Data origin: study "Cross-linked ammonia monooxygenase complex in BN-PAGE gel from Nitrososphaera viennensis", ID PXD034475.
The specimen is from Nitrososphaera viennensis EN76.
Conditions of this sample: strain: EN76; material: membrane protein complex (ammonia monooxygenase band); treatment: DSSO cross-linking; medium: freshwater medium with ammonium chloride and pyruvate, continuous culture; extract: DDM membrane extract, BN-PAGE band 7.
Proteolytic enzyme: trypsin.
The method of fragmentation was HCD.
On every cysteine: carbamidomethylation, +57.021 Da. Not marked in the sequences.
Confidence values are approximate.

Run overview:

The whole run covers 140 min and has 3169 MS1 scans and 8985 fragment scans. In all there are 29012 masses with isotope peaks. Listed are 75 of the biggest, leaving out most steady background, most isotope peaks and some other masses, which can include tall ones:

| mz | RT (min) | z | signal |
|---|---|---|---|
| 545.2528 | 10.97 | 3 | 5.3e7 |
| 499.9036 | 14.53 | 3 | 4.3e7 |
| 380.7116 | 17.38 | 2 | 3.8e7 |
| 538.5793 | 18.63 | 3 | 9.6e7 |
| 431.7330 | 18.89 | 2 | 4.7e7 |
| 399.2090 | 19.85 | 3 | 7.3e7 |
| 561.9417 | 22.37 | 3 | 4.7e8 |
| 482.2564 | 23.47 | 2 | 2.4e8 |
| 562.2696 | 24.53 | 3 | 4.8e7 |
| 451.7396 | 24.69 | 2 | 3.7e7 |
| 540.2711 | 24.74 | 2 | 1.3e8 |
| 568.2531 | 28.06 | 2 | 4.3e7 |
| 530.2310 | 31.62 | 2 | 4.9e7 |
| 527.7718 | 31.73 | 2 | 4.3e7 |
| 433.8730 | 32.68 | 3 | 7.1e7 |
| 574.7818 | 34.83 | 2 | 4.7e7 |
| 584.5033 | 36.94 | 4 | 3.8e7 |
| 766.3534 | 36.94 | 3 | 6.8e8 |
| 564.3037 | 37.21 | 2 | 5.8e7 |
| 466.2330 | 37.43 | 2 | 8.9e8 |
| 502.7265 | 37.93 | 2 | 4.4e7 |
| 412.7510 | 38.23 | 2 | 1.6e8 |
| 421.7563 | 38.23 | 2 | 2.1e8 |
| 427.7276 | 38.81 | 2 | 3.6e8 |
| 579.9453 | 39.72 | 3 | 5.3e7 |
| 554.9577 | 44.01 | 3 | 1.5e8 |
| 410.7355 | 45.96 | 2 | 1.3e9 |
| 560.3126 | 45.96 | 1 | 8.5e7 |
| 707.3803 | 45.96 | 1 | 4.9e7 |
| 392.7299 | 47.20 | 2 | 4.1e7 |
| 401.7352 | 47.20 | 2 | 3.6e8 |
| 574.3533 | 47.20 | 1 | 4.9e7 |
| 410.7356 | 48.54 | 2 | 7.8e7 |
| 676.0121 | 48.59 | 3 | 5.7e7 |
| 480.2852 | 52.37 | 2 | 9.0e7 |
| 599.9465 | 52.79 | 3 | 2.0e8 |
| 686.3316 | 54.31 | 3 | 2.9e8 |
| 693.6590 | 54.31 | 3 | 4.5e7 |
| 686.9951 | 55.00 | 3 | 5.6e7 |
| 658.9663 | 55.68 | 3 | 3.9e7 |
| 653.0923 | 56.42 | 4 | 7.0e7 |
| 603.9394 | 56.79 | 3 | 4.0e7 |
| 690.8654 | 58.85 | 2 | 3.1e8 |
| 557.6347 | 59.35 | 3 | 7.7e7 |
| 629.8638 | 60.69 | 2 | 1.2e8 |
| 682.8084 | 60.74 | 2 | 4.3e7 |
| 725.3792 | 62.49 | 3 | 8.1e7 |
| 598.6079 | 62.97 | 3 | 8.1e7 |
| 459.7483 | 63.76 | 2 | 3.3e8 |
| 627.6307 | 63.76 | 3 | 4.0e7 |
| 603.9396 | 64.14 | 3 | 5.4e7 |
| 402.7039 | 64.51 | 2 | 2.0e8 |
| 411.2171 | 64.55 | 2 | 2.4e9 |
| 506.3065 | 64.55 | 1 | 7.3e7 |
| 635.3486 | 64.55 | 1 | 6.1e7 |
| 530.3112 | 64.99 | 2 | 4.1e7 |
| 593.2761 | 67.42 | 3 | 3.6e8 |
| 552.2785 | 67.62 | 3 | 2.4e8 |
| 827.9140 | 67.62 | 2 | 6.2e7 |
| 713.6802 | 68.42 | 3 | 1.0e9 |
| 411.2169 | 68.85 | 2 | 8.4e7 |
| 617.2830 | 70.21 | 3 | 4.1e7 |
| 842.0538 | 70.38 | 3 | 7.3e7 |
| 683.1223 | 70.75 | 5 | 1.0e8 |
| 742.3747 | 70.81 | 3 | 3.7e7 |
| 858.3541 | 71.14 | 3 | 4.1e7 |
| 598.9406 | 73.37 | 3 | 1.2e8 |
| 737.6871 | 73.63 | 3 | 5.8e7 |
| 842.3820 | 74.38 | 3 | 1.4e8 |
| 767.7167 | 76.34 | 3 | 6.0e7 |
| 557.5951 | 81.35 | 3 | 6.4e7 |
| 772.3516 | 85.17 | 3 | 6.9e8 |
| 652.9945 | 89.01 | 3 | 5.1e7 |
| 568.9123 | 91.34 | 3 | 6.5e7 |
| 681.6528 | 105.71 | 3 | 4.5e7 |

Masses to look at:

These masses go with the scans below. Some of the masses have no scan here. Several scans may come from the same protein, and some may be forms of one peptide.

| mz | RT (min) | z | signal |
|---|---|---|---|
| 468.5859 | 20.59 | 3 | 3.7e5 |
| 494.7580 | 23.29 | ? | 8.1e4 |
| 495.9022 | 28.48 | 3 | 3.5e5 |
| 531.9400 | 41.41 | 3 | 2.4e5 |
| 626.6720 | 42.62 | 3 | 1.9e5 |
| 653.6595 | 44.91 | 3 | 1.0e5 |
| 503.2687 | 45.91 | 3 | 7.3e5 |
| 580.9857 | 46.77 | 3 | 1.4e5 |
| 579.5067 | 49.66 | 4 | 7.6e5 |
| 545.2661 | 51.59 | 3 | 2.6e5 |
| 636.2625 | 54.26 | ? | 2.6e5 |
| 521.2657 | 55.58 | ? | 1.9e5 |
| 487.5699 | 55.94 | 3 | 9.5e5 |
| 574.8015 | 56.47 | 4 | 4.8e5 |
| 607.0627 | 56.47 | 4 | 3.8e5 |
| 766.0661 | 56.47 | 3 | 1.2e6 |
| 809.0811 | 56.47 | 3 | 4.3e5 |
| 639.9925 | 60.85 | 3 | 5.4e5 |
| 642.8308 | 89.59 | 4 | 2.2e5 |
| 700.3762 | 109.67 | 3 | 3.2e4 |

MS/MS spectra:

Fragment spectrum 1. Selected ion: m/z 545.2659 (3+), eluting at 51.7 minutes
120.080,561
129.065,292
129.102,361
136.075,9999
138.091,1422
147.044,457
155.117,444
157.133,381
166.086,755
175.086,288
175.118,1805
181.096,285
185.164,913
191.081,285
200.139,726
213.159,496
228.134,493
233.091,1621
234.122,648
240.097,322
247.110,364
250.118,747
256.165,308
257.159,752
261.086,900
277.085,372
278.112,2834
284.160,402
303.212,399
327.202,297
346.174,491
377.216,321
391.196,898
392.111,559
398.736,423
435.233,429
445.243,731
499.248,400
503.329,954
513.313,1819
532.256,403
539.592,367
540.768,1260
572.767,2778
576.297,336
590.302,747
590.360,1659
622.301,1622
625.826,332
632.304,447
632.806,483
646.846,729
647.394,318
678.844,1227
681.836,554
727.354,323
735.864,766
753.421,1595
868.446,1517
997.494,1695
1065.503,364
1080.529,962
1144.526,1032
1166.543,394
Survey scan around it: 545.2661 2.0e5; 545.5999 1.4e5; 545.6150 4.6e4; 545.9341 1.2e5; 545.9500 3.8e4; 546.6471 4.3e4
Assignments: [(175.118, "y1 +R"), (303.212, "y2 +K"), (503.329, "y4 +SL"), (590.360, "y5 +S"), (753.421, "y6 +Y"), (377.216, "y6^2"), (868.446, "y7 +D"), (997.494, "y8 +E"), (499.248, "y8^2"), (1144.526, "y9 +M(ox)"), (572.767, "y9^2"), (622.301, "y10^2 +V"), (678.844, "y11^2 +L"), (735.864, "y12^2 +N"), (278.112, "b2 +YN"), (391.196, "b3 +L"), (200.139, "y3-17^2"), (1080.529, "y9-64"), (540.768, "y9-64^2"), (590.302, "y10-64^2"), (646.846, "y11-64^2"), (727.354, "y12-17^2"), (261.086, "b2-17"), (250.118, "a2"), (539.592, "prec-17^3"), (185.164, "internal LV-28"), (213.159, "internal LV"), (228.134, "internal NL"), (247.110, "internal VM(ox)"), (277.085, "internal M(ox)E"), (327.202, "internal NLV"), (392.111, "internal M(ox)ED"), (136.075, "imm Y")]
Candidate: YNLVM(ox)EDYSSLKR
Assignment confidence: 99%
Other candidates: none close
Protein: Uncharacterized protein (NVIE_012550, A0A060HIZ1)

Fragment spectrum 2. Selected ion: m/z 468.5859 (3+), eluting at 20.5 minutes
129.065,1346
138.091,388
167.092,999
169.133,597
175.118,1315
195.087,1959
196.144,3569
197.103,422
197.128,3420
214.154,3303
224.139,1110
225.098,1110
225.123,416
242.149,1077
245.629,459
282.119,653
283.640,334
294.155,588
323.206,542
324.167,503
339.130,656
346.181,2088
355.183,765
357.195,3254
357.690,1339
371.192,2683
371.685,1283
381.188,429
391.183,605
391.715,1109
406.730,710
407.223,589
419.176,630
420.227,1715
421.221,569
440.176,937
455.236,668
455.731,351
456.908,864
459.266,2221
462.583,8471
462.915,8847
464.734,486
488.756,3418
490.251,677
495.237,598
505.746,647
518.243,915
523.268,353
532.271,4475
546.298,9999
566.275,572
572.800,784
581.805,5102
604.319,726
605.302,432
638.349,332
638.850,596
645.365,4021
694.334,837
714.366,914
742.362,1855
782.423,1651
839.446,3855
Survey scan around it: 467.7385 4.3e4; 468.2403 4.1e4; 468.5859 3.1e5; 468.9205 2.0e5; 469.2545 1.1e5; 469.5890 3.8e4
Assignments: [(175.118, "y1 +R"), (346.181, "y3 +GN"), (459.266, "y4 +I"), (546.298, "y5 +S"), (645.365, "y6 +V"), (782.423, "y7 +H"), (391.715, "y7^2"), (839.446, "y8 +G"), (420.227, "y8^2"), (488.756, "y9^2 +H"), (532.271, "y10^2 +S"), (355.183, "y10^3"), (581.805, "y11^2 +V"), (638.349, "y12^2 +I"), (242.149, "b2 +QI"), (523.268, "y10-18^2"), (572.800, "y11-18^2"), (224.139, "b2-18"), (225.123, "b2-17"), (323.206, "b3-18"), (604.319, "b6-18"), (605.302, "b6-17"), (742.362, "b7-17"), (371.192, "b7-18^2"), (371.685, "b7-17^2"), (421.221, "b8-17^2"), (464.734, "b9-17^2"), (214.154, "a2"), (462.583, "prec-18^3"), (462.915, "prec-17^3"), (167.092, "internal HG-28"), (195.087, "internal HG"), (197.103, "internal SH-28"), (225.098, "internal SH"), (282.119, "internal SHG"), (294.155, "internal GHV"), (324.167, "internal VSH"), (381.188, "internal VSHG"), (419.176, "internal SHGH")]
Candidate: QIVSHGHVSIGNR
Assignment confidence: 99%
Other candidates: none close
Protein: Small ribosomal subunit protein uS4 (rps4p, A0A060HHK3)

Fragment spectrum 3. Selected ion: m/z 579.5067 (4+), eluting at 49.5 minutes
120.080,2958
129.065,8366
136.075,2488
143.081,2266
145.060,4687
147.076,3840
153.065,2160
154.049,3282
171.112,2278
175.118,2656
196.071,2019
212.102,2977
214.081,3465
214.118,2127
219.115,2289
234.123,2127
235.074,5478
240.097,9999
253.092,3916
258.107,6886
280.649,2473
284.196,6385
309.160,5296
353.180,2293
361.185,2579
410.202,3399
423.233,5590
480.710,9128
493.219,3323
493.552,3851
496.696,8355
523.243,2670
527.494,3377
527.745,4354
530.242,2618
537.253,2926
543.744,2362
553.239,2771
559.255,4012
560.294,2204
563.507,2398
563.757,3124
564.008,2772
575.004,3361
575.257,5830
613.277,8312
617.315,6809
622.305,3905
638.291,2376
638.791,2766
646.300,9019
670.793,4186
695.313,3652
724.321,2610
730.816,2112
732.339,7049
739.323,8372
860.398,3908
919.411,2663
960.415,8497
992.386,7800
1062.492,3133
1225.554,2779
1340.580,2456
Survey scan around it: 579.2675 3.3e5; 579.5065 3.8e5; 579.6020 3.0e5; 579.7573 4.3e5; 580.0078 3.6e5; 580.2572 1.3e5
Assignments: [(175.118, "y1 +R"), (423.233, "y3 +TF"), (560.294, "y4 +H"), (280.649, "y4^2"), (617.315, "y5 +G"), (309.160, "y5^2"), (732.339, "y6 +D"), (860.398, "y7 +Q"), (1062.492, "y9 +TT"), (1225.554, "y10 +Y"), (613.277, "y10^2"), (1340.580, "y11 +D"), (670.793, "y11^2"), (493.219, "y12^3 +H"), (575.257, "y14^3 +FV"), (919.411, "y15^2 +N"), (646.300, "y16^3 +V"), (695.313, "y17^3 +M(ox)"), (724.321, "y18^3 +S"), (145.060, "b2 +GS"), (730.816, "y12-17^2"), (214.081, "b3-18"), (563.507, "prec-64^4"), (575.004, "prec-18^4"), (214.118, "internal VN"), (235.074, "internal SM(ox)"), (253.092, "internal HD"), (361.185, "internal VNF"), (120.080, "imm F"), (136.075, "imm Y"), (493.552, "y12^3 M+1"), (563.757, "prec-64^4 M+1"), (564.008, "prec-64^4 M+2")]
Candidate: GSSM(ox)VNFVHDYTTQDGHTFR
Assignment confidence: 99%
Other candidates: none close
Protein: 30S ribosomal protein S3ae (rps3ae, A0A060HH27)

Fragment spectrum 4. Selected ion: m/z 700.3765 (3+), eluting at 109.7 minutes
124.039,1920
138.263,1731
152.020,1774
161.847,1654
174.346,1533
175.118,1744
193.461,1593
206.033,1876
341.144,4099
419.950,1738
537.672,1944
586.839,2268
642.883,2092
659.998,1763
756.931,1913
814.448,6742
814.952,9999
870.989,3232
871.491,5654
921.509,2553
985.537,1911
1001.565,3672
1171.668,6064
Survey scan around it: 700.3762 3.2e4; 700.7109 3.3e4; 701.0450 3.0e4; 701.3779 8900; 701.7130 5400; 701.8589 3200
Assignments: [(175.118, "y1 +R"), (1001.565, "y8"), (1171.668, "y10 +GL"), (642.883, "y11^2 +L"), (756.931, "y13^2 +DI"), (814.448, "y14^2 +D"), (870.989, "y15^2 +L"), (921.509, "y16^2 +T"), (985.537, "y18^2 +GA"), (341.144, "b4-18"), (814.952, "y14^2 M+1"), (871.491, "y15^2 M+1")]
Candidate: EGATLDDILGLKVEDLLER
Assignment confidence: 99%
Other candidates: none close
Protein: Small ribosomal subunit protein uS4 (rps4p, A0A060HHK3)

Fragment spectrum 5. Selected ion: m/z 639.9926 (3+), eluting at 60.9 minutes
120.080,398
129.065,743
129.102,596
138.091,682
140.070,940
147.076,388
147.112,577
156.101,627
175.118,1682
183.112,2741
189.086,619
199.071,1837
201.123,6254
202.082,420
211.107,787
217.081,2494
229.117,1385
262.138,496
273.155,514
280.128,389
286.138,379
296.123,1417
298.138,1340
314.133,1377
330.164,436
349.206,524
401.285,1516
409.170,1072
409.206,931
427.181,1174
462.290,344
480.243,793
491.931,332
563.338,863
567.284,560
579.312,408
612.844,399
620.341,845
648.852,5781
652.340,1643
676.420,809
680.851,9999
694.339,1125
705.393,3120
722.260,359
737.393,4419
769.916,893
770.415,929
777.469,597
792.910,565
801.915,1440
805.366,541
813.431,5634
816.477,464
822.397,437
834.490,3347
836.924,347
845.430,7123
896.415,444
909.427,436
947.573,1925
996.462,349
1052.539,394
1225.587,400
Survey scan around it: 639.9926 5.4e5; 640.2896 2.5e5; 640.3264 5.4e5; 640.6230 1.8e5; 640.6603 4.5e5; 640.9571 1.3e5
Assignments: [(175.118, "y1 +R"), (401.285, "y3 +IL"), (567.284, "y9^2"), (652.340, "y11^2 +GL"), (680.851, "y12^2 +G"), (737.393, "y13^2 +L"), (801.915, "y14^2 +E"), (845.430, "y15^2 +S"), (229.117, "b2 +EV"), (620.341, "y11-64^2"), (648.852, "y12-64^2"), (705.393, "y13-64^2"), (769.916, "y14-64^2"), (792.910, "y14-18^2"), (813.431, "y15-64^2"), (836.924, "y15-17^2"), (211.107, "b2-18"), (298.138, "b3-18"), (427.181, "b4-18"), (201.123, "a2"), (189.086, "internal SE-28"), (199.071, "internal SE-18"), (217.081, "internal SE"), (330.164, "internal SEL"), (770.415, "y14-64^2 M+1")]
Candidate: EVSELGGLM(ox)ANREDILR
Assignment confidence: 99%
Other candidates: none close
Protein: Putative phosphate transport regulator (NVIE_0472, A0A060HGD1)

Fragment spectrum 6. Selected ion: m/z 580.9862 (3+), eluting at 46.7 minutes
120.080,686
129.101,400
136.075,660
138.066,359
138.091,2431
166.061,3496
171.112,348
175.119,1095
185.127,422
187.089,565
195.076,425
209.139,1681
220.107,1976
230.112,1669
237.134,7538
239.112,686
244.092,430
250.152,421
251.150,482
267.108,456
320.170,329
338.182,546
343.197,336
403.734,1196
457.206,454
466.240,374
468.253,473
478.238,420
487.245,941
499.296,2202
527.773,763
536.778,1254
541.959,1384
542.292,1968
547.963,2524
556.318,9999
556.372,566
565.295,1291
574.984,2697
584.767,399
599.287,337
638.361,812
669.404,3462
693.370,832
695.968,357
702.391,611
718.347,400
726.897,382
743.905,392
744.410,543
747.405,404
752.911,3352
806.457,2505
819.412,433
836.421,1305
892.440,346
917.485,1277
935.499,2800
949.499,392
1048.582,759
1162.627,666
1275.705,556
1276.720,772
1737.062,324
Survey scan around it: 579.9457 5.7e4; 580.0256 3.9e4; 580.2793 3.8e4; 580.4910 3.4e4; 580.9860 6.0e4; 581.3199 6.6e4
Assignments: [(175.119, "y1 +R"), (499.296, "y5"), (250.152, "y5^2"), (556.318, "y6 +G"), (669.404, "y7 +I"), (1048.582, "y10 +IEH"), (1162.627, "y11 +N"), (1275.705, "y12 +L"), (638.361, "y12^2"), (702.391, "y13^2 +Q"), (752.911, "y14^2 +T"), (547.963, "y15^3 +H"), (237.134, "b2 +VH"), (338.182, "b3 +T"), (466.240, "b4 +Q"), (693.370, "b6 +LN"), (806.457, "b7 +I"), (403.734, "b7^2"), (935.499, "b8 +E"), (468.253, "b8^2"), (536.778, "b9^2 +H"), (743.905, "y14-18^2"), (744.410, "y14-17^2"), (320.170, "b3-18"), (917.485, "b8-18"), (527.773, "b9-18^2"), (209.139, "a2"), (574.984, "prec-18^3"), (171.112, "internal IG"), (230.112, "internal TQ"), (239.112, "internal HT"), (251.150, "internal HI"), (267.108, "internal EH"), (343.197, "internal TQL")]
Candidate: VHTQLNIEHIGPGLGR
Assignment confidence: 99%
Other candidates: none close
Protein: Ammonia monooxygenase subunit B (amoB, A0A060HVN7)

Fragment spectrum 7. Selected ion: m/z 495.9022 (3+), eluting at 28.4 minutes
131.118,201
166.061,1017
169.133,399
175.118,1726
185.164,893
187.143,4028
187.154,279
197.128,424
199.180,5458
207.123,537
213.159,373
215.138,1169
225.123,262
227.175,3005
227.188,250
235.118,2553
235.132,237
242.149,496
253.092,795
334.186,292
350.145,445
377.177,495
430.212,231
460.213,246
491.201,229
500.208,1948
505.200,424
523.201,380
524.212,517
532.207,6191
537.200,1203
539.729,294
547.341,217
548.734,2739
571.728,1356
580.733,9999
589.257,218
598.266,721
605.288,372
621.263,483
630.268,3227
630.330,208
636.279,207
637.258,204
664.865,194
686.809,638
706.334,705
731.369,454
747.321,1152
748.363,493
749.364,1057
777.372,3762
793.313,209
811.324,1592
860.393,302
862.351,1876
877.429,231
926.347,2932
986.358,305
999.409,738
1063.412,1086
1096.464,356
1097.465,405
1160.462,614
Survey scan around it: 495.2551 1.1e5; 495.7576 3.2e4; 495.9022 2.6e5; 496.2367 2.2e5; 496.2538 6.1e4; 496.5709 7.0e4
Assignments: [(175.118, "y1 +R"), (377.177, "y3 +SD"), (524.212, "y4 +M(ox)"), (811.324, "y7 +GTE"), (926.347, "y8 +D"), (1063.412, "y9 +H"), (532.207, "y9^2"), (1160.462, "y10 +P"), (580.733, "y10^2"), (630.268, "y11^2 +V"), (686.809, "y12^2 +L"), (227.175, "b2 +IL"), (460.213, "y4-64"), (589.257, "y5-64"), (747.321, "y7-64"), (793.313, "y7-18"), (862.351, "y8-64"), (999.409, "y9-64"), (500.208, "y9-64^2"), (523.201, "y9-18^2"), (1096.464, "y10-64"), (548.734, "y10-64^2"), (571.728, "y10-18^2"), (598.266, "y11-64^2"), (621.263, "y11-18^2"), (199.180, "a2"), (169.133, "internal VP-28"), (185.164, "internal LV-28"), (197.128, "internal VP"), (207.123, "internal PH-28"), (213.159, "internal LV"), (235.118, "internal PH"), (253.092, "internal HD"), (334.186, "internal VPH"), (350.145, "internal PHD"), (637.258, "internal PHDGTE"), (1097.465, "y10-64 M+1")]
Candidate: ILVPHDGTEM(ox)SDR
Assignment confidence: 99%
Other candidates: none close
Protein: Putative universal stress family protein (NVIE_003960, A0A060HCX3)

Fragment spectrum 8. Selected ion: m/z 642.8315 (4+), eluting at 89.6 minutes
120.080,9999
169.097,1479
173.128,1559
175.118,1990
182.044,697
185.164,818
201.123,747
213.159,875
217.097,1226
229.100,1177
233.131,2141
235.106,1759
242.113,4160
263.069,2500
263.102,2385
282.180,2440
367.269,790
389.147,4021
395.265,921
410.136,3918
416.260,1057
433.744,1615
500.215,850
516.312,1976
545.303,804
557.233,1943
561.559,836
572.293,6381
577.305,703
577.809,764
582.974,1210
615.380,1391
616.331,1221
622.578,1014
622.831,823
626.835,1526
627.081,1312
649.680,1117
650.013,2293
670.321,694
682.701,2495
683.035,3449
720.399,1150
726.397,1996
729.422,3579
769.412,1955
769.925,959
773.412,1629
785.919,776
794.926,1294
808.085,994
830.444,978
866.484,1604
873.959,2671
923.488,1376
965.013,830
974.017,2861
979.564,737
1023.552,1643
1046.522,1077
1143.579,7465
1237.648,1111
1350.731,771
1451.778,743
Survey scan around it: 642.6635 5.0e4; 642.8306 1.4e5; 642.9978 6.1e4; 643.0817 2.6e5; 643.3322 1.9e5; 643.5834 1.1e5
Assignments: [(175.118, "y1 +R"), (516.312, "y4 +VIE"), (615.380, "y5 +V"), (729.422, "y6 +N"), (866.484, "y7 +H"), (433.744, "y7^2"), (979.564, "y8 +L"), (1237.648, "y10 +EE"), (1350.731, "y11 +L"), (1451.778, "y12 +T"), (726.397, "y12^2"), (794.926, "y13^2 +H"), (830.444, "y14^2 +A"), (873.959, "y15^2 +S"), (582.974, "y15^3"), (923.488, "y16^2 +V"), (974.017, "y17^2 +T"), (649.680, "y17^3"), (1023.552, "y18^2 +V"), (682.701, "y18^3"), (720.399, "y19^3 +I"), (769.412, "y20^3 +M(ox)"), (577.305, "y20^4"), (263.102, "b2 +FD"), (410.136, "b3 +M(ox)"), (785.919, "y13-18^2"), (965.013, "y17-18^2"), (235.106, "a2"), (626.835, "prec-64^4"), (173.128, "internal VT-28"), (185.164, "internal IV-28"), (201.123, "internal VT"), (213.159, "internal IV"), (263.069, "internal DM(ox)"), (120.080, "imm F"), (627.081, "prec-64^4 M+1"), (650.013, "y17^3 M+1"), (683.035, "y18^3 M+1")]
Candidate: FDM(ox)IVTVSAHTLEELHNVVIER
Assignment confidence: 99%
Other candidates: none close
Protein: Putative transcriptional regulator, AsnC family (NVIE_029960, A0A060HP53)

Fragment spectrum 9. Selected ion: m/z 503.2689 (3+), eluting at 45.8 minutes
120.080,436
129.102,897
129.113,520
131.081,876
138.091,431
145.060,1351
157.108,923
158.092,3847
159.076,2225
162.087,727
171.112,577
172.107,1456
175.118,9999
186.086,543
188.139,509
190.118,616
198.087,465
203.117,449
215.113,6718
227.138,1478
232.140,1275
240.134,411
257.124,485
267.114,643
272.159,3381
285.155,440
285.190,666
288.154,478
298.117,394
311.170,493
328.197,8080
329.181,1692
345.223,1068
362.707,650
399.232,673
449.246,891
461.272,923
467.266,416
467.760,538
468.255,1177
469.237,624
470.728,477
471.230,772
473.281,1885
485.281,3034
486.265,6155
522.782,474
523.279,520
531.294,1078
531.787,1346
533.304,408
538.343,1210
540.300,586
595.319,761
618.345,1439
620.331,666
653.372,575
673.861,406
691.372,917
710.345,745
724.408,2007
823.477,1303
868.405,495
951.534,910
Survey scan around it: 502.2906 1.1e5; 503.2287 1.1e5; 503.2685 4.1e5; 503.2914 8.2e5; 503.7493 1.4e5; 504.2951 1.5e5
Assignments: [(175.118, "y1 +R"), (538.343, "y4 +HII"), (653.372, "y5 +D"), (724.408, "y6 +A"), (362.707, "y6^2"), (823.477, "y7 +V"), (951.534, "y8 +Q"), (540.300, "y9^2 +Q"), (618.345, "y11^2 +GV"), (145.060, "b2 +SG"), (157.108, "y1-18"), (158.092, "y1-17"), (467.266, "y8-18^2"), (467.760, "y8-17^2"), (531.294, "y9-18^2"), (531.787, "y9-17^2"), (673.861, "y12-17^2"), (285.155, "internal QGV"), (129.113, "imm R")]
Candidate: SGQGVQQVADHIIR
Assignment confidence: 99%
Other candidates: none close
Protein: Urease accessory protein UreG (ureG, A0A060HK87)

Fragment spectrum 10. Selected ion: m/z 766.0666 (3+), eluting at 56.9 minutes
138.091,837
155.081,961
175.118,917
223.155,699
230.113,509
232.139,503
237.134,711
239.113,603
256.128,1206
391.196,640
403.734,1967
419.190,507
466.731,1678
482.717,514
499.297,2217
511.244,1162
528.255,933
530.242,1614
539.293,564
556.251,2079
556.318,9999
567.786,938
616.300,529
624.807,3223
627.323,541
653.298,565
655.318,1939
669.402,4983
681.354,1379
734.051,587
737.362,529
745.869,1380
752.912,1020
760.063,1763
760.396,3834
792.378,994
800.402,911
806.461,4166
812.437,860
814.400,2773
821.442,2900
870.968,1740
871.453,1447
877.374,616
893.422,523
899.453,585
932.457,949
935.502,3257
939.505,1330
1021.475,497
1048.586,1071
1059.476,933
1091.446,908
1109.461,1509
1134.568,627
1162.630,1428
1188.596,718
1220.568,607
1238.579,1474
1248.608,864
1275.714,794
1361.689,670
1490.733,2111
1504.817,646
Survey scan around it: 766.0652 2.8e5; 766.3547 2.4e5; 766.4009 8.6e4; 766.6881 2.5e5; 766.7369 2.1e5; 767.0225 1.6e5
Compared with scan 6, this peptide measures about 555.24 Da heavier. Shared peaks include scan 6's y1, y5, y6, y7, y10, y11, y12 and y14^2. Moved by the same mass: scan 6's b2 to 792.378 (b7 here), b3 to 893.422 (b8 here), b4 to 1021.475 (b9 here), b6 to 1248.608 (b11 here), b7 to 1361.689 (b12 here).
Assignments: [(175.118, "y1 +R"), (232.139, "y2 +G"), (499.297, "y5 +PGL"), (556.318, "y6 +G"), (669.402, "y7 +I"), (806.461, "y8 +H"), (403.734, "y8^2"), (935.502, "y9 +E"), (1048.586, "y10 +I"), (1162.630, "y11 +N"), (1275.714, "y12 +L"), (1504.817, "y14 +TQ"), (752.912, "y14^2"), (821.442, "y15^2 +H"), (870.968, "y16^2 +V"), (939.505, "y17^2 +H"), (155.081, "b2 +PG"), (256.128, "b3 +T"), (419.190, "b4 +Y"), (556.251, "b5 +H"), (655.318, "b6 +V"), (792.378, "b7 +H"), (893.422, "b8 +T"), (1021.475, "b9 +Q"), (511.244, "b9^2"), (1134.568, "b10 +L"), (567.786, "b10^2"), (1248.608, "b11 +N"), (624.807, "b11^2"), (1361.689, "b12 +I"), (681.354, "b12^2"), (1490.733, "b13 +E"), (745.869, "b13^2"), (814.400, "b14^2 +H"), (899.453, "b16^2 +IG"), (539.293, "y6-17"), (812.437, "y15-18^2"), (616.300, "b11-17^2"), (737.362, "b13-17^2"), (391.196, "a4"), (528.255, "a5"), (627.323, "a6"), (760.063, "prec-18^3"), (760.396, "prec-17^3"), (230.113, "internal TQ"), (237.134, "internal HV"), (239.113, "internal HT")]
Candidate: PGTYHVHTQLNIEHIGPGLGR
Assignment confidence: 99%
Other candidates: none close
Protein: Ammonia monooxygenase subunit B (amoB, A0A060HVN7)

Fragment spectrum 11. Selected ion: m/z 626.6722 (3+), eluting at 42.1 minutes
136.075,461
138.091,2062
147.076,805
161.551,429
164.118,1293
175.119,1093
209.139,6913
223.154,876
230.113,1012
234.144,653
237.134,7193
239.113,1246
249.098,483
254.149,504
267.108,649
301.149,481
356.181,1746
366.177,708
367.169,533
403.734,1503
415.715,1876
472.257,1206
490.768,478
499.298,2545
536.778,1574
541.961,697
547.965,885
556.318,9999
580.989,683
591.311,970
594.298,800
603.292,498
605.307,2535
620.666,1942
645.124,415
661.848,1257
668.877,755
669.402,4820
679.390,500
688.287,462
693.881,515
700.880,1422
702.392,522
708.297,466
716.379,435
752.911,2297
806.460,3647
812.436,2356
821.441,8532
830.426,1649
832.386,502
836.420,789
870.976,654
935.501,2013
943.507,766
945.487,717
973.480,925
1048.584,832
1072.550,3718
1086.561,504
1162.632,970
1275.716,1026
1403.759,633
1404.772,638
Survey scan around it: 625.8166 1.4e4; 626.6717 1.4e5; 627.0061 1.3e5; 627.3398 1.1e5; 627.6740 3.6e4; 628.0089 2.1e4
Compared with scan 6, the neutral mass is about 137.06 Da heavier. The peaks in common include scan 6's y6, y7, y10, y11, y12, y13^2, y14^2 and y15^3. Moved by the same mass, divided by the ion's charge: that scan's b4 to 603.292 (b5 here), b6 to 830.426 (b7 here), b7 to 943.507 (b8 here), b7^2 to 472.257 (b8^2 here), b8 to 1072.550 (b9 here).
Assignments: [(175.119, "y1 +R"), (499.298, "y5"), (556.318, "y6 +G"), (669.402, "y7 +I"), (806.460, "y8 +H"), (403.734, "y8^2"), (935.501, "y9 +E"), (1048.584, "y10 +I"), (1162.632, "y11 +N"), (1275.716, "y12 +L"), (1403.759, "y13 +Q"), (702.392, "y13^2"), (752.911, "y14^2 +T"), (821.441, "y15^2 +H"), (547.965, "y15^3"), (870.976, "y16^2 +V"), (580.989, "y16^3"), (237.134, "b2 +HV"), (603.292, "b5 +HTQ"), (716.379, "b6 +L"), (830.426, "b7 +N"), (415.715, "b7^2"), (943.507, "b8 +I"), (472.257, "b8^2"), (1072.550, "b9 +E"), (536.778, "b9^2"), (605.307, "b10^2 +H"), (661.848, "b11^2 +I"), (693.881, "y13-17^2"), (812.436, "y15-18^2"), (356.181, "b3-18"), (209.139, "a2"), (620.666, "prec-18^3"), (230.113, "internal TQ"), (239.113, "internal HT"), (249.098, "internal EH-18"), (267.108, "internal EH"), (367.169, "internal HTQ"), (1404.772, "y13 M+1")]
Candidate: HVHTQLNIEHIGPGLGR
Assignment confidence: 99%
Other candidates: none close
Protein: Ammonia monooxygenase subunit B (amoB, A0A060HVN7)

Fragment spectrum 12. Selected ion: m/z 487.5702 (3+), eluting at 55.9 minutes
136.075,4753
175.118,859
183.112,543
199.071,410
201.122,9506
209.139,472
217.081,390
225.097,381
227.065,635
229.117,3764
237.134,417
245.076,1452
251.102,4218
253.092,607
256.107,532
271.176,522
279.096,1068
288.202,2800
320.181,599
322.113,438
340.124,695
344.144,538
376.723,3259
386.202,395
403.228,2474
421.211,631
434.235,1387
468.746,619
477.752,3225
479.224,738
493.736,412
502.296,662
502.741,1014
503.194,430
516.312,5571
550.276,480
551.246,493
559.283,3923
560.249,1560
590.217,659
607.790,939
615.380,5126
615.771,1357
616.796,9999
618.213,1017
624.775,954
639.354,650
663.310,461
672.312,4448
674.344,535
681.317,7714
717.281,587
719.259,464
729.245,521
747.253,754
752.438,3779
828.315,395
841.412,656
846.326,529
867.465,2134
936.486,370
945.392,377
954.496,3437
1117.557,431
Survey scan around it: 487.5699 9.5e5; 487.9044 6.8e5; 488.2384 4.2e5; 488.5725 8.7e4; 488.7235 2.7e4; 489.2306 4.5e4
Assignments: [(288.202, "y2 +RL"), (403.228, "y3 +D"), (516.312, "y4 +I"), (615.380, "y5 +V"), (752.438, "y6 +H"), (376.723, "y6^2"), (867.465, "y7 +D"), (434.235, "y7^2"), (954.496, "y8 +S"), (477.752, "y8^2"), (1117.557, "y9 +Y"), (559.283, "y9^2"), (616.796, "y10^2 +D"), (681.317, "y11^2 +E"), (229.117, "b2 +VE"), (344.144, "b3 +D"), (846.326, "b7"), (945.392, "b8 +V"), (271.176, "y2-17"), (386.202, "y3-17"), (936.486, "y8-18"), (468.746, "y8-18^2"), (550.276, "y9-18^2"), (607.790, "y10-18^2"), (672.312, "y11-18^2"), (828.315, "b7-18"), (201.122, "a2"), (209.139, "internal HV-28"), (217.081, "internal ED-28"), (225.097, "internal DH-28"), (227.065, "internal ED-18"), (237.134, "internal HV"), (245.076, "internal ED"), (251.102, "internal YS"), (253.092, "internal DH"), (279.096, "internal DY"), (322.113, "internal SDH-18"), (340.124, "internal SDH"), (136.075, "imm Y")]
Candidate: VEDYSDHVIDRL
Assignment confidence: 99%
Other candidates: none close
Protein: tRNA-guanine(15) transglycosylase (tgtA, A0A060HIV8)

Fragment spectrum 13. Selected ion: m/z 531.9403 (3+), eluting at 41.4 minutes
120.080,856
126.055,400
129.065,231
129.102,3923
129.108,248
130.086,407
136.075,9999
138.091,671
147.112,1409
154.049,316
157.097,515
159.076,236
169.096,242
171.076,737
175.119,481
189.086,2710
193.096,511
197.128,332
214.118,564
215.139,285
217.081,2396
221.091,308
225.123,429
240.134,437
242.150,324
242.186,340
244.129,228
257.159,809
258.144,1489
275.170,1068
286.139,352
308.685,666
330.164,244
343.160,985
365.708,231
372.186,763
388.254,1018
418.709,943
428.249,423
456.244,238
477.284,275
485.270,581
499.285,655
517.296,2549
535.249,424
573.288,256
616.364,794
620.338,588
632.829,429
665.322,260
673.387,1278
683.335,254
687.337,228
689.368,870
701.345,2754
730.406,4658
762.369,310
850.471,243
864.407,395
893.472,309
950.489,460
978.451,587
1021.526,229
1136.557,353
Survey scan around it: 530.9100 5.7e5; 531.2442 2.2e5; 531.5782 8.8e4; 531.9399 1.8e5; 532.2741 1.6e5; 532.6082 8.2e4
Assignments: [(147.112, "y1 +K"), (275.170, "y2 +Q"), (138.091, "y2^2"), (388.254, "y3 +I"), (517.296, "y4 +E"), (616.364, "y5 +V"), (308.685, "y5^2"), (673.387, "y6 +G"), (730.406, "y7 +G"), (365.708, "y7^2"), (893.472, "y8 +Y"), (950.489, "y9 +G"), (1021.526, "y10 +A"), (1136.557, "y11 +D"), (632.829, "y12^2 +K"), (689.368, "y13^2 +L"), (217.081, "b2 +SE"), (330.164, "b3 +L"), (573.288, "b5 +KD"), (701.345, "b7 +AG"), (864.407, "b8 +Y"), (978.451, "b10 +GG"), (129.102, "y1-18"), (130.086, "y1-17"), (257.159, "y2-18"), (258.144, "y2-17"), (499.285, "y4-18"), (683.335, "b7-18"), (189.086, "a2"), (129.065, "internal AG"), (157.097, "internal GV"), (193.096, "internal GY-28"), (214.118, "internal GGV"), (221.091, "internal GY"), (242.150, "internal IQ"), (242.186, "internal LK"), (244.129, "internal KD"), (286.139, "internal GVE"), (343.160, "internal GGVE"), (372.186, "internal KDAG"), (428.249, "internal LKDA"), (136.075, "imm Y")]
Candidate: SELKDAGYGGVEIQK
Assignment confidence: 99%
Other candidates: none close
Protein: Small ribosomal subunit protein uS3 (rps3p, A0A060HGH8)

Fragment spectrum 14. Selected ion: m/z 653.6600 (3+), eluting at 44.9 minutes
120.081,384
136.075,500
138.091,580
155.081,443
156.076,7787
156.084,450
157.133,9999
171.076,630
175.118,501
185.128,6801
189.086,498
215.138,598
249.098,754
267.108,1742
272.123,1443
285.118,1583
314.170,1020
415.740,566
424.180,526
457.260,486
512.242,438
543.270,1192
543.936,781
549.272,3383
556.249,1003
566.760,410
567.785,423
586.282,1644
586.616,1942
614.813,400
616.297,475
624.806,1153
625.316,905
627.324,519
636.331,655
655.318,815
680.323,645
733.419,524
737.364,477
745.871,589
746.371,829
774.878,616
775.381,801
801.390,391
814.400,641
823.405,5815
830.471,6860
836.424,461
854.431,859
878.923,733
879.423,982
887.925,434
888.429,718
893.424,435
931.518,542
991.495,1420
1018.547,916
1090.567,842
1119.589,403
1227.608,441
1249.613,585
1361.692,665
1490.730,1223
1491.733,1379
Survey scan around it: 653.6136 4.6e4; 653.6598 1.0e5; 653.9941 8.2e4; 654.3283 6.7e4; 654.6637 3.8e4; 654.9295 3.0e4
Assignments: [(156.076, "y1 +H"), (285.118, "y2 +E"), (512.242, "y4 +NI"), (854.431, "y7 +TQL"), (991.495, "y8 +H"), (1090.567, "y9 +V"), (1227.608, "y10 +H"), (1491.733, "y12 +TY"), (746.371, "y12^2"), (774.878, "y13^2 +G"), (823.405, "y14^2 +P"), (549.272, "y14^3"), (887.925, "y15^2 +E"), (185.128, "b2 +AL"), (314.170, "b3 +E"), (267.108, "y2-18"), (836.424, "y7-18"), (737.364, "y12-18^2"), (814.400, "y14-18^2"), (878.923, "y15-18^2"), (157.133, "a2"), (155.081, "internal PG"), (556.249, "internal PGTYH"), (655.318, "internal PGTYHV"), (136.075, "imm Y"), (775.381, "y13^2 M+1"), (879.423, "y15-18^2 M+1"), (888.429, "y15^2 M+1")]
Candidate: ALEPGTYHVHTQLNIEH
Assignment confidence: 99%
Other candidates: none close
Protein: Ammonia monooxygenase subunit B (amoB, A0A060HVN7)

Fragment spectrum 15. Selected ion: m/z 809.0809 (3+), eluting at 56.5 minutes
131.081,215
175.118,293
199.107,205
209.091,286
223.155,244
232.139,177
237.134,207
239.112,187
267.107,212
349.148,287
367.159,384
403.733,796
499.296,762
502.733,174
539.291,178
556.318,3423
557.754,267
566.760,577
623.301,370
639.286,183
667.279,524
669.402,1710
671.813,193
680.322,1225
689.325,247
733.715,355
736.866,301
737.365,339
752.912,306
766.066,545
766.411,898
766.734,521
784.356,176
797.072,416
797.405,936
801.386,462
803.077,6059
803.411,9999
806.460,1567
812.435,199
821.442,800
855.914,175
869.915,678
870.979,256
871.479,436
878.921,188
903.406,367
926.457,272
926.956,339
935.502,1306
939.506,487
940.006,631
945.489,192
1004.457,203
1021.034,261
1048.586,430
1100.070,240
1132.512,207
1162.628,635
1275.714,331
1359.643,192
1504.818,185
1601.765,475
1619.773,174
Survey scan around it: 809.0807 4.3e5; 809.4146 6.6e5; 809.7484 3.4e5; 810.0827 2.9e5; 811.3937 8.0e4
Compared with scan 10, this peptide measures about 129.04 Da heavier. The two peak together, so the shorter may have broken off the longer in the ion source. The peaks in common include that scan's y10, y11, y12, y14, y14^2, y15^2, y16^2 and y17^2. Moved by the same mass, divided by the ion's charge: that scan's b6 to 784.356 (b7 here), b11^2 to 689.325 (b12^2 here), b13 to 1619.773 (b14 here), b14^2 to 878.921 (b15^2 here).
Assignments: [(175.118, "y1 +R"), (232.139, "y2 +G"), (499.296, "y5 +PGL"), (556.318, "y6 +G"), (669.402, "y7 +I"), (806.460, "y8 +H"), (403.733, "y8^2"), (935.502, "y9 +E"), (1048.586, "y10 +I"), (1162.628, "y11 +N"), (1275.714, "y12 +L"), (1504.818, "y14 +TQ"), (752.912, "y14^2"), (821.442, "y15^2 +H"), (870.979, "y16^2 +V"), (939.506, "y17^2 +H"), (1021.034, "y18^2 +Y"), (1100.070, "y20^2 +GT"), (733.715, "y20^3"), (766.066, "y21^3 +P"), (784.356, "b7"), (689.325, "b12^2"), (1619.773, "b14 +IE"), (878.921, "b15^2 +H"), (539.291, "y6-17"), (812.435, "y15-18^2"), (209.091, "b2-18"), (367.159, "b4-18"), (667.279, "b6-18"), (903.406, "b8-18"), (1004.457, "b9-18"), (502.733, "b9-18^2"), (1132.512, "b10-18"), (566.760, "b10-18^2"), (623.301, "b11-18^2"), (1359.643, "b12-18"), (680.322, "b12-18^2"), (736.866, "b13-18^2"), (1601.765, "b14-18"), (801.386, "b14-18^2"), (869.915, "b15-18^2"), (926.457, "b16-18^2"), (926.956, "b16-17^2"), (199.107, "a2"), (803.077, "prec-18^3"), (803.411, "prec-17^3"), (237.134, "internal HV"), (239.112, "internal HT"), (267.107, "internal EH"), (737.365, "b13-18^2 M+1"), (871.479, "y16^2 M+1"), (940.006, "y17^2 M+1")]
Candidate: EPGTYHVHTQLNIEHIGPGLGR
Assignment confidence: 99%
Other candidates: none close
Protein: Ammonia monooxygenase subunit B (amoB, A0A060HVN7)

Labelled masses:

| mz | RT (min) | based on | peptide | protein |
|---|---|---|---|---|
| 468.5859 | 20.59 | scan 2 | QIVSHGHVSIGNR | rps4p |
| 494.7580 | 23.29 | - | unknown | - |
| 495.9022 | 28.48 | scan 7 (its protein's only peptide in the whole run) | ILVPHDGTEM(ox)SDR | Putative universal stress family protein (A0A060HCX3) (rests on one peptide) |
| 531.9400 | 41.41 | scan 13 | SELKDAGYGGVEIQK | rps3p |
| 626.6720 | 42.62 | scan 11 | HVHTQLNIEHIGPGLGR | amoB |
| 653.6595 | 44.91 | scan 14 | ALEPGTYHVHTQLNIEH | amoB |
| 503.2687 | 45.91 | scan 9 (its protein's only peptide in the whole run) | SGQGVQQVADHIIR | ureG (rests on one peptide) |
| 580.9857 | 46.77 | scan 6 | VHTQLNIEHIGPGLGR | amoB |
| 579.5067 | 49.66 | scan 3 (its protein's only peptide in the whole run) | GSSM(ox)VNFVHDYTTQDGHTFR | rps3ae (rests on one peptide) |
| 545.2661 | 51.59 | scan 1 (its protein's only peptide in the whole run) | YNLVM(ox)EDYSSLKR | Uncharacterized protein (A0A060HIZ1) (rests on one peptide) |
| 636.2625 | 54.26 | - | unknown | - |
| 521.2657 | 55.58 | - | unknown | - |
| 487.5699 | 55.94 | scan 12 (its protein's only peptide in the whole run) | VEDYSDHVIDRL | tgtA (rests on one peptide) |
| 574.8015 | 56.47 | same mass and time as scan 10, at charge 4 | PGTYHVHTQLNIEHIGPGLGR | amoB |
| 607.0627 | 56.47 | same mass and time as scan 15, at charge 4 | EPGTYHVHTQLNIEHIGPGLGR | amoB |
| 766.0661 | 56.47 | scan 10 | PGTYHVHTQLNIEHIGPGLGR | amoB |
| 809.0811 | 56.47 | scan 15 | EPGTYHVHTQLNIEHIGPGLGR | amoB |
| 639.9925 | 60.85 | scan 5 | EVSELGGLM(ox)ANREDILR | Putative phosphate transport regulator (A0A060HGD1) |
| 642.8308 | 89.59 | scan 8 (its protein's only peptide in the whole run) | FDM(ox)IVTVSAHTLEELHNVVIER | Putative transcriptional regulator, AsnC family (A0A060HP53) (rests on one peptide) |
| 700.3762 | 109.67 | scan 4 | EGATLDDILGLKVEDLLER | rps4p |

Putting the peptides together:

- Scans 2 and 4: 2 peptides of Small ribosomal subunit protein uS4 (rps4p, A0A060HHK3). These scans cover residues 85-103 and 123-135 of its 175 residues.
- Scans 6, 10, 11, 14 and 15: 5 peptides of Ammonia monooxygenase subunit B (amoB, A0A060HVN7). These scans cover residues 119-142 of its 185 residues.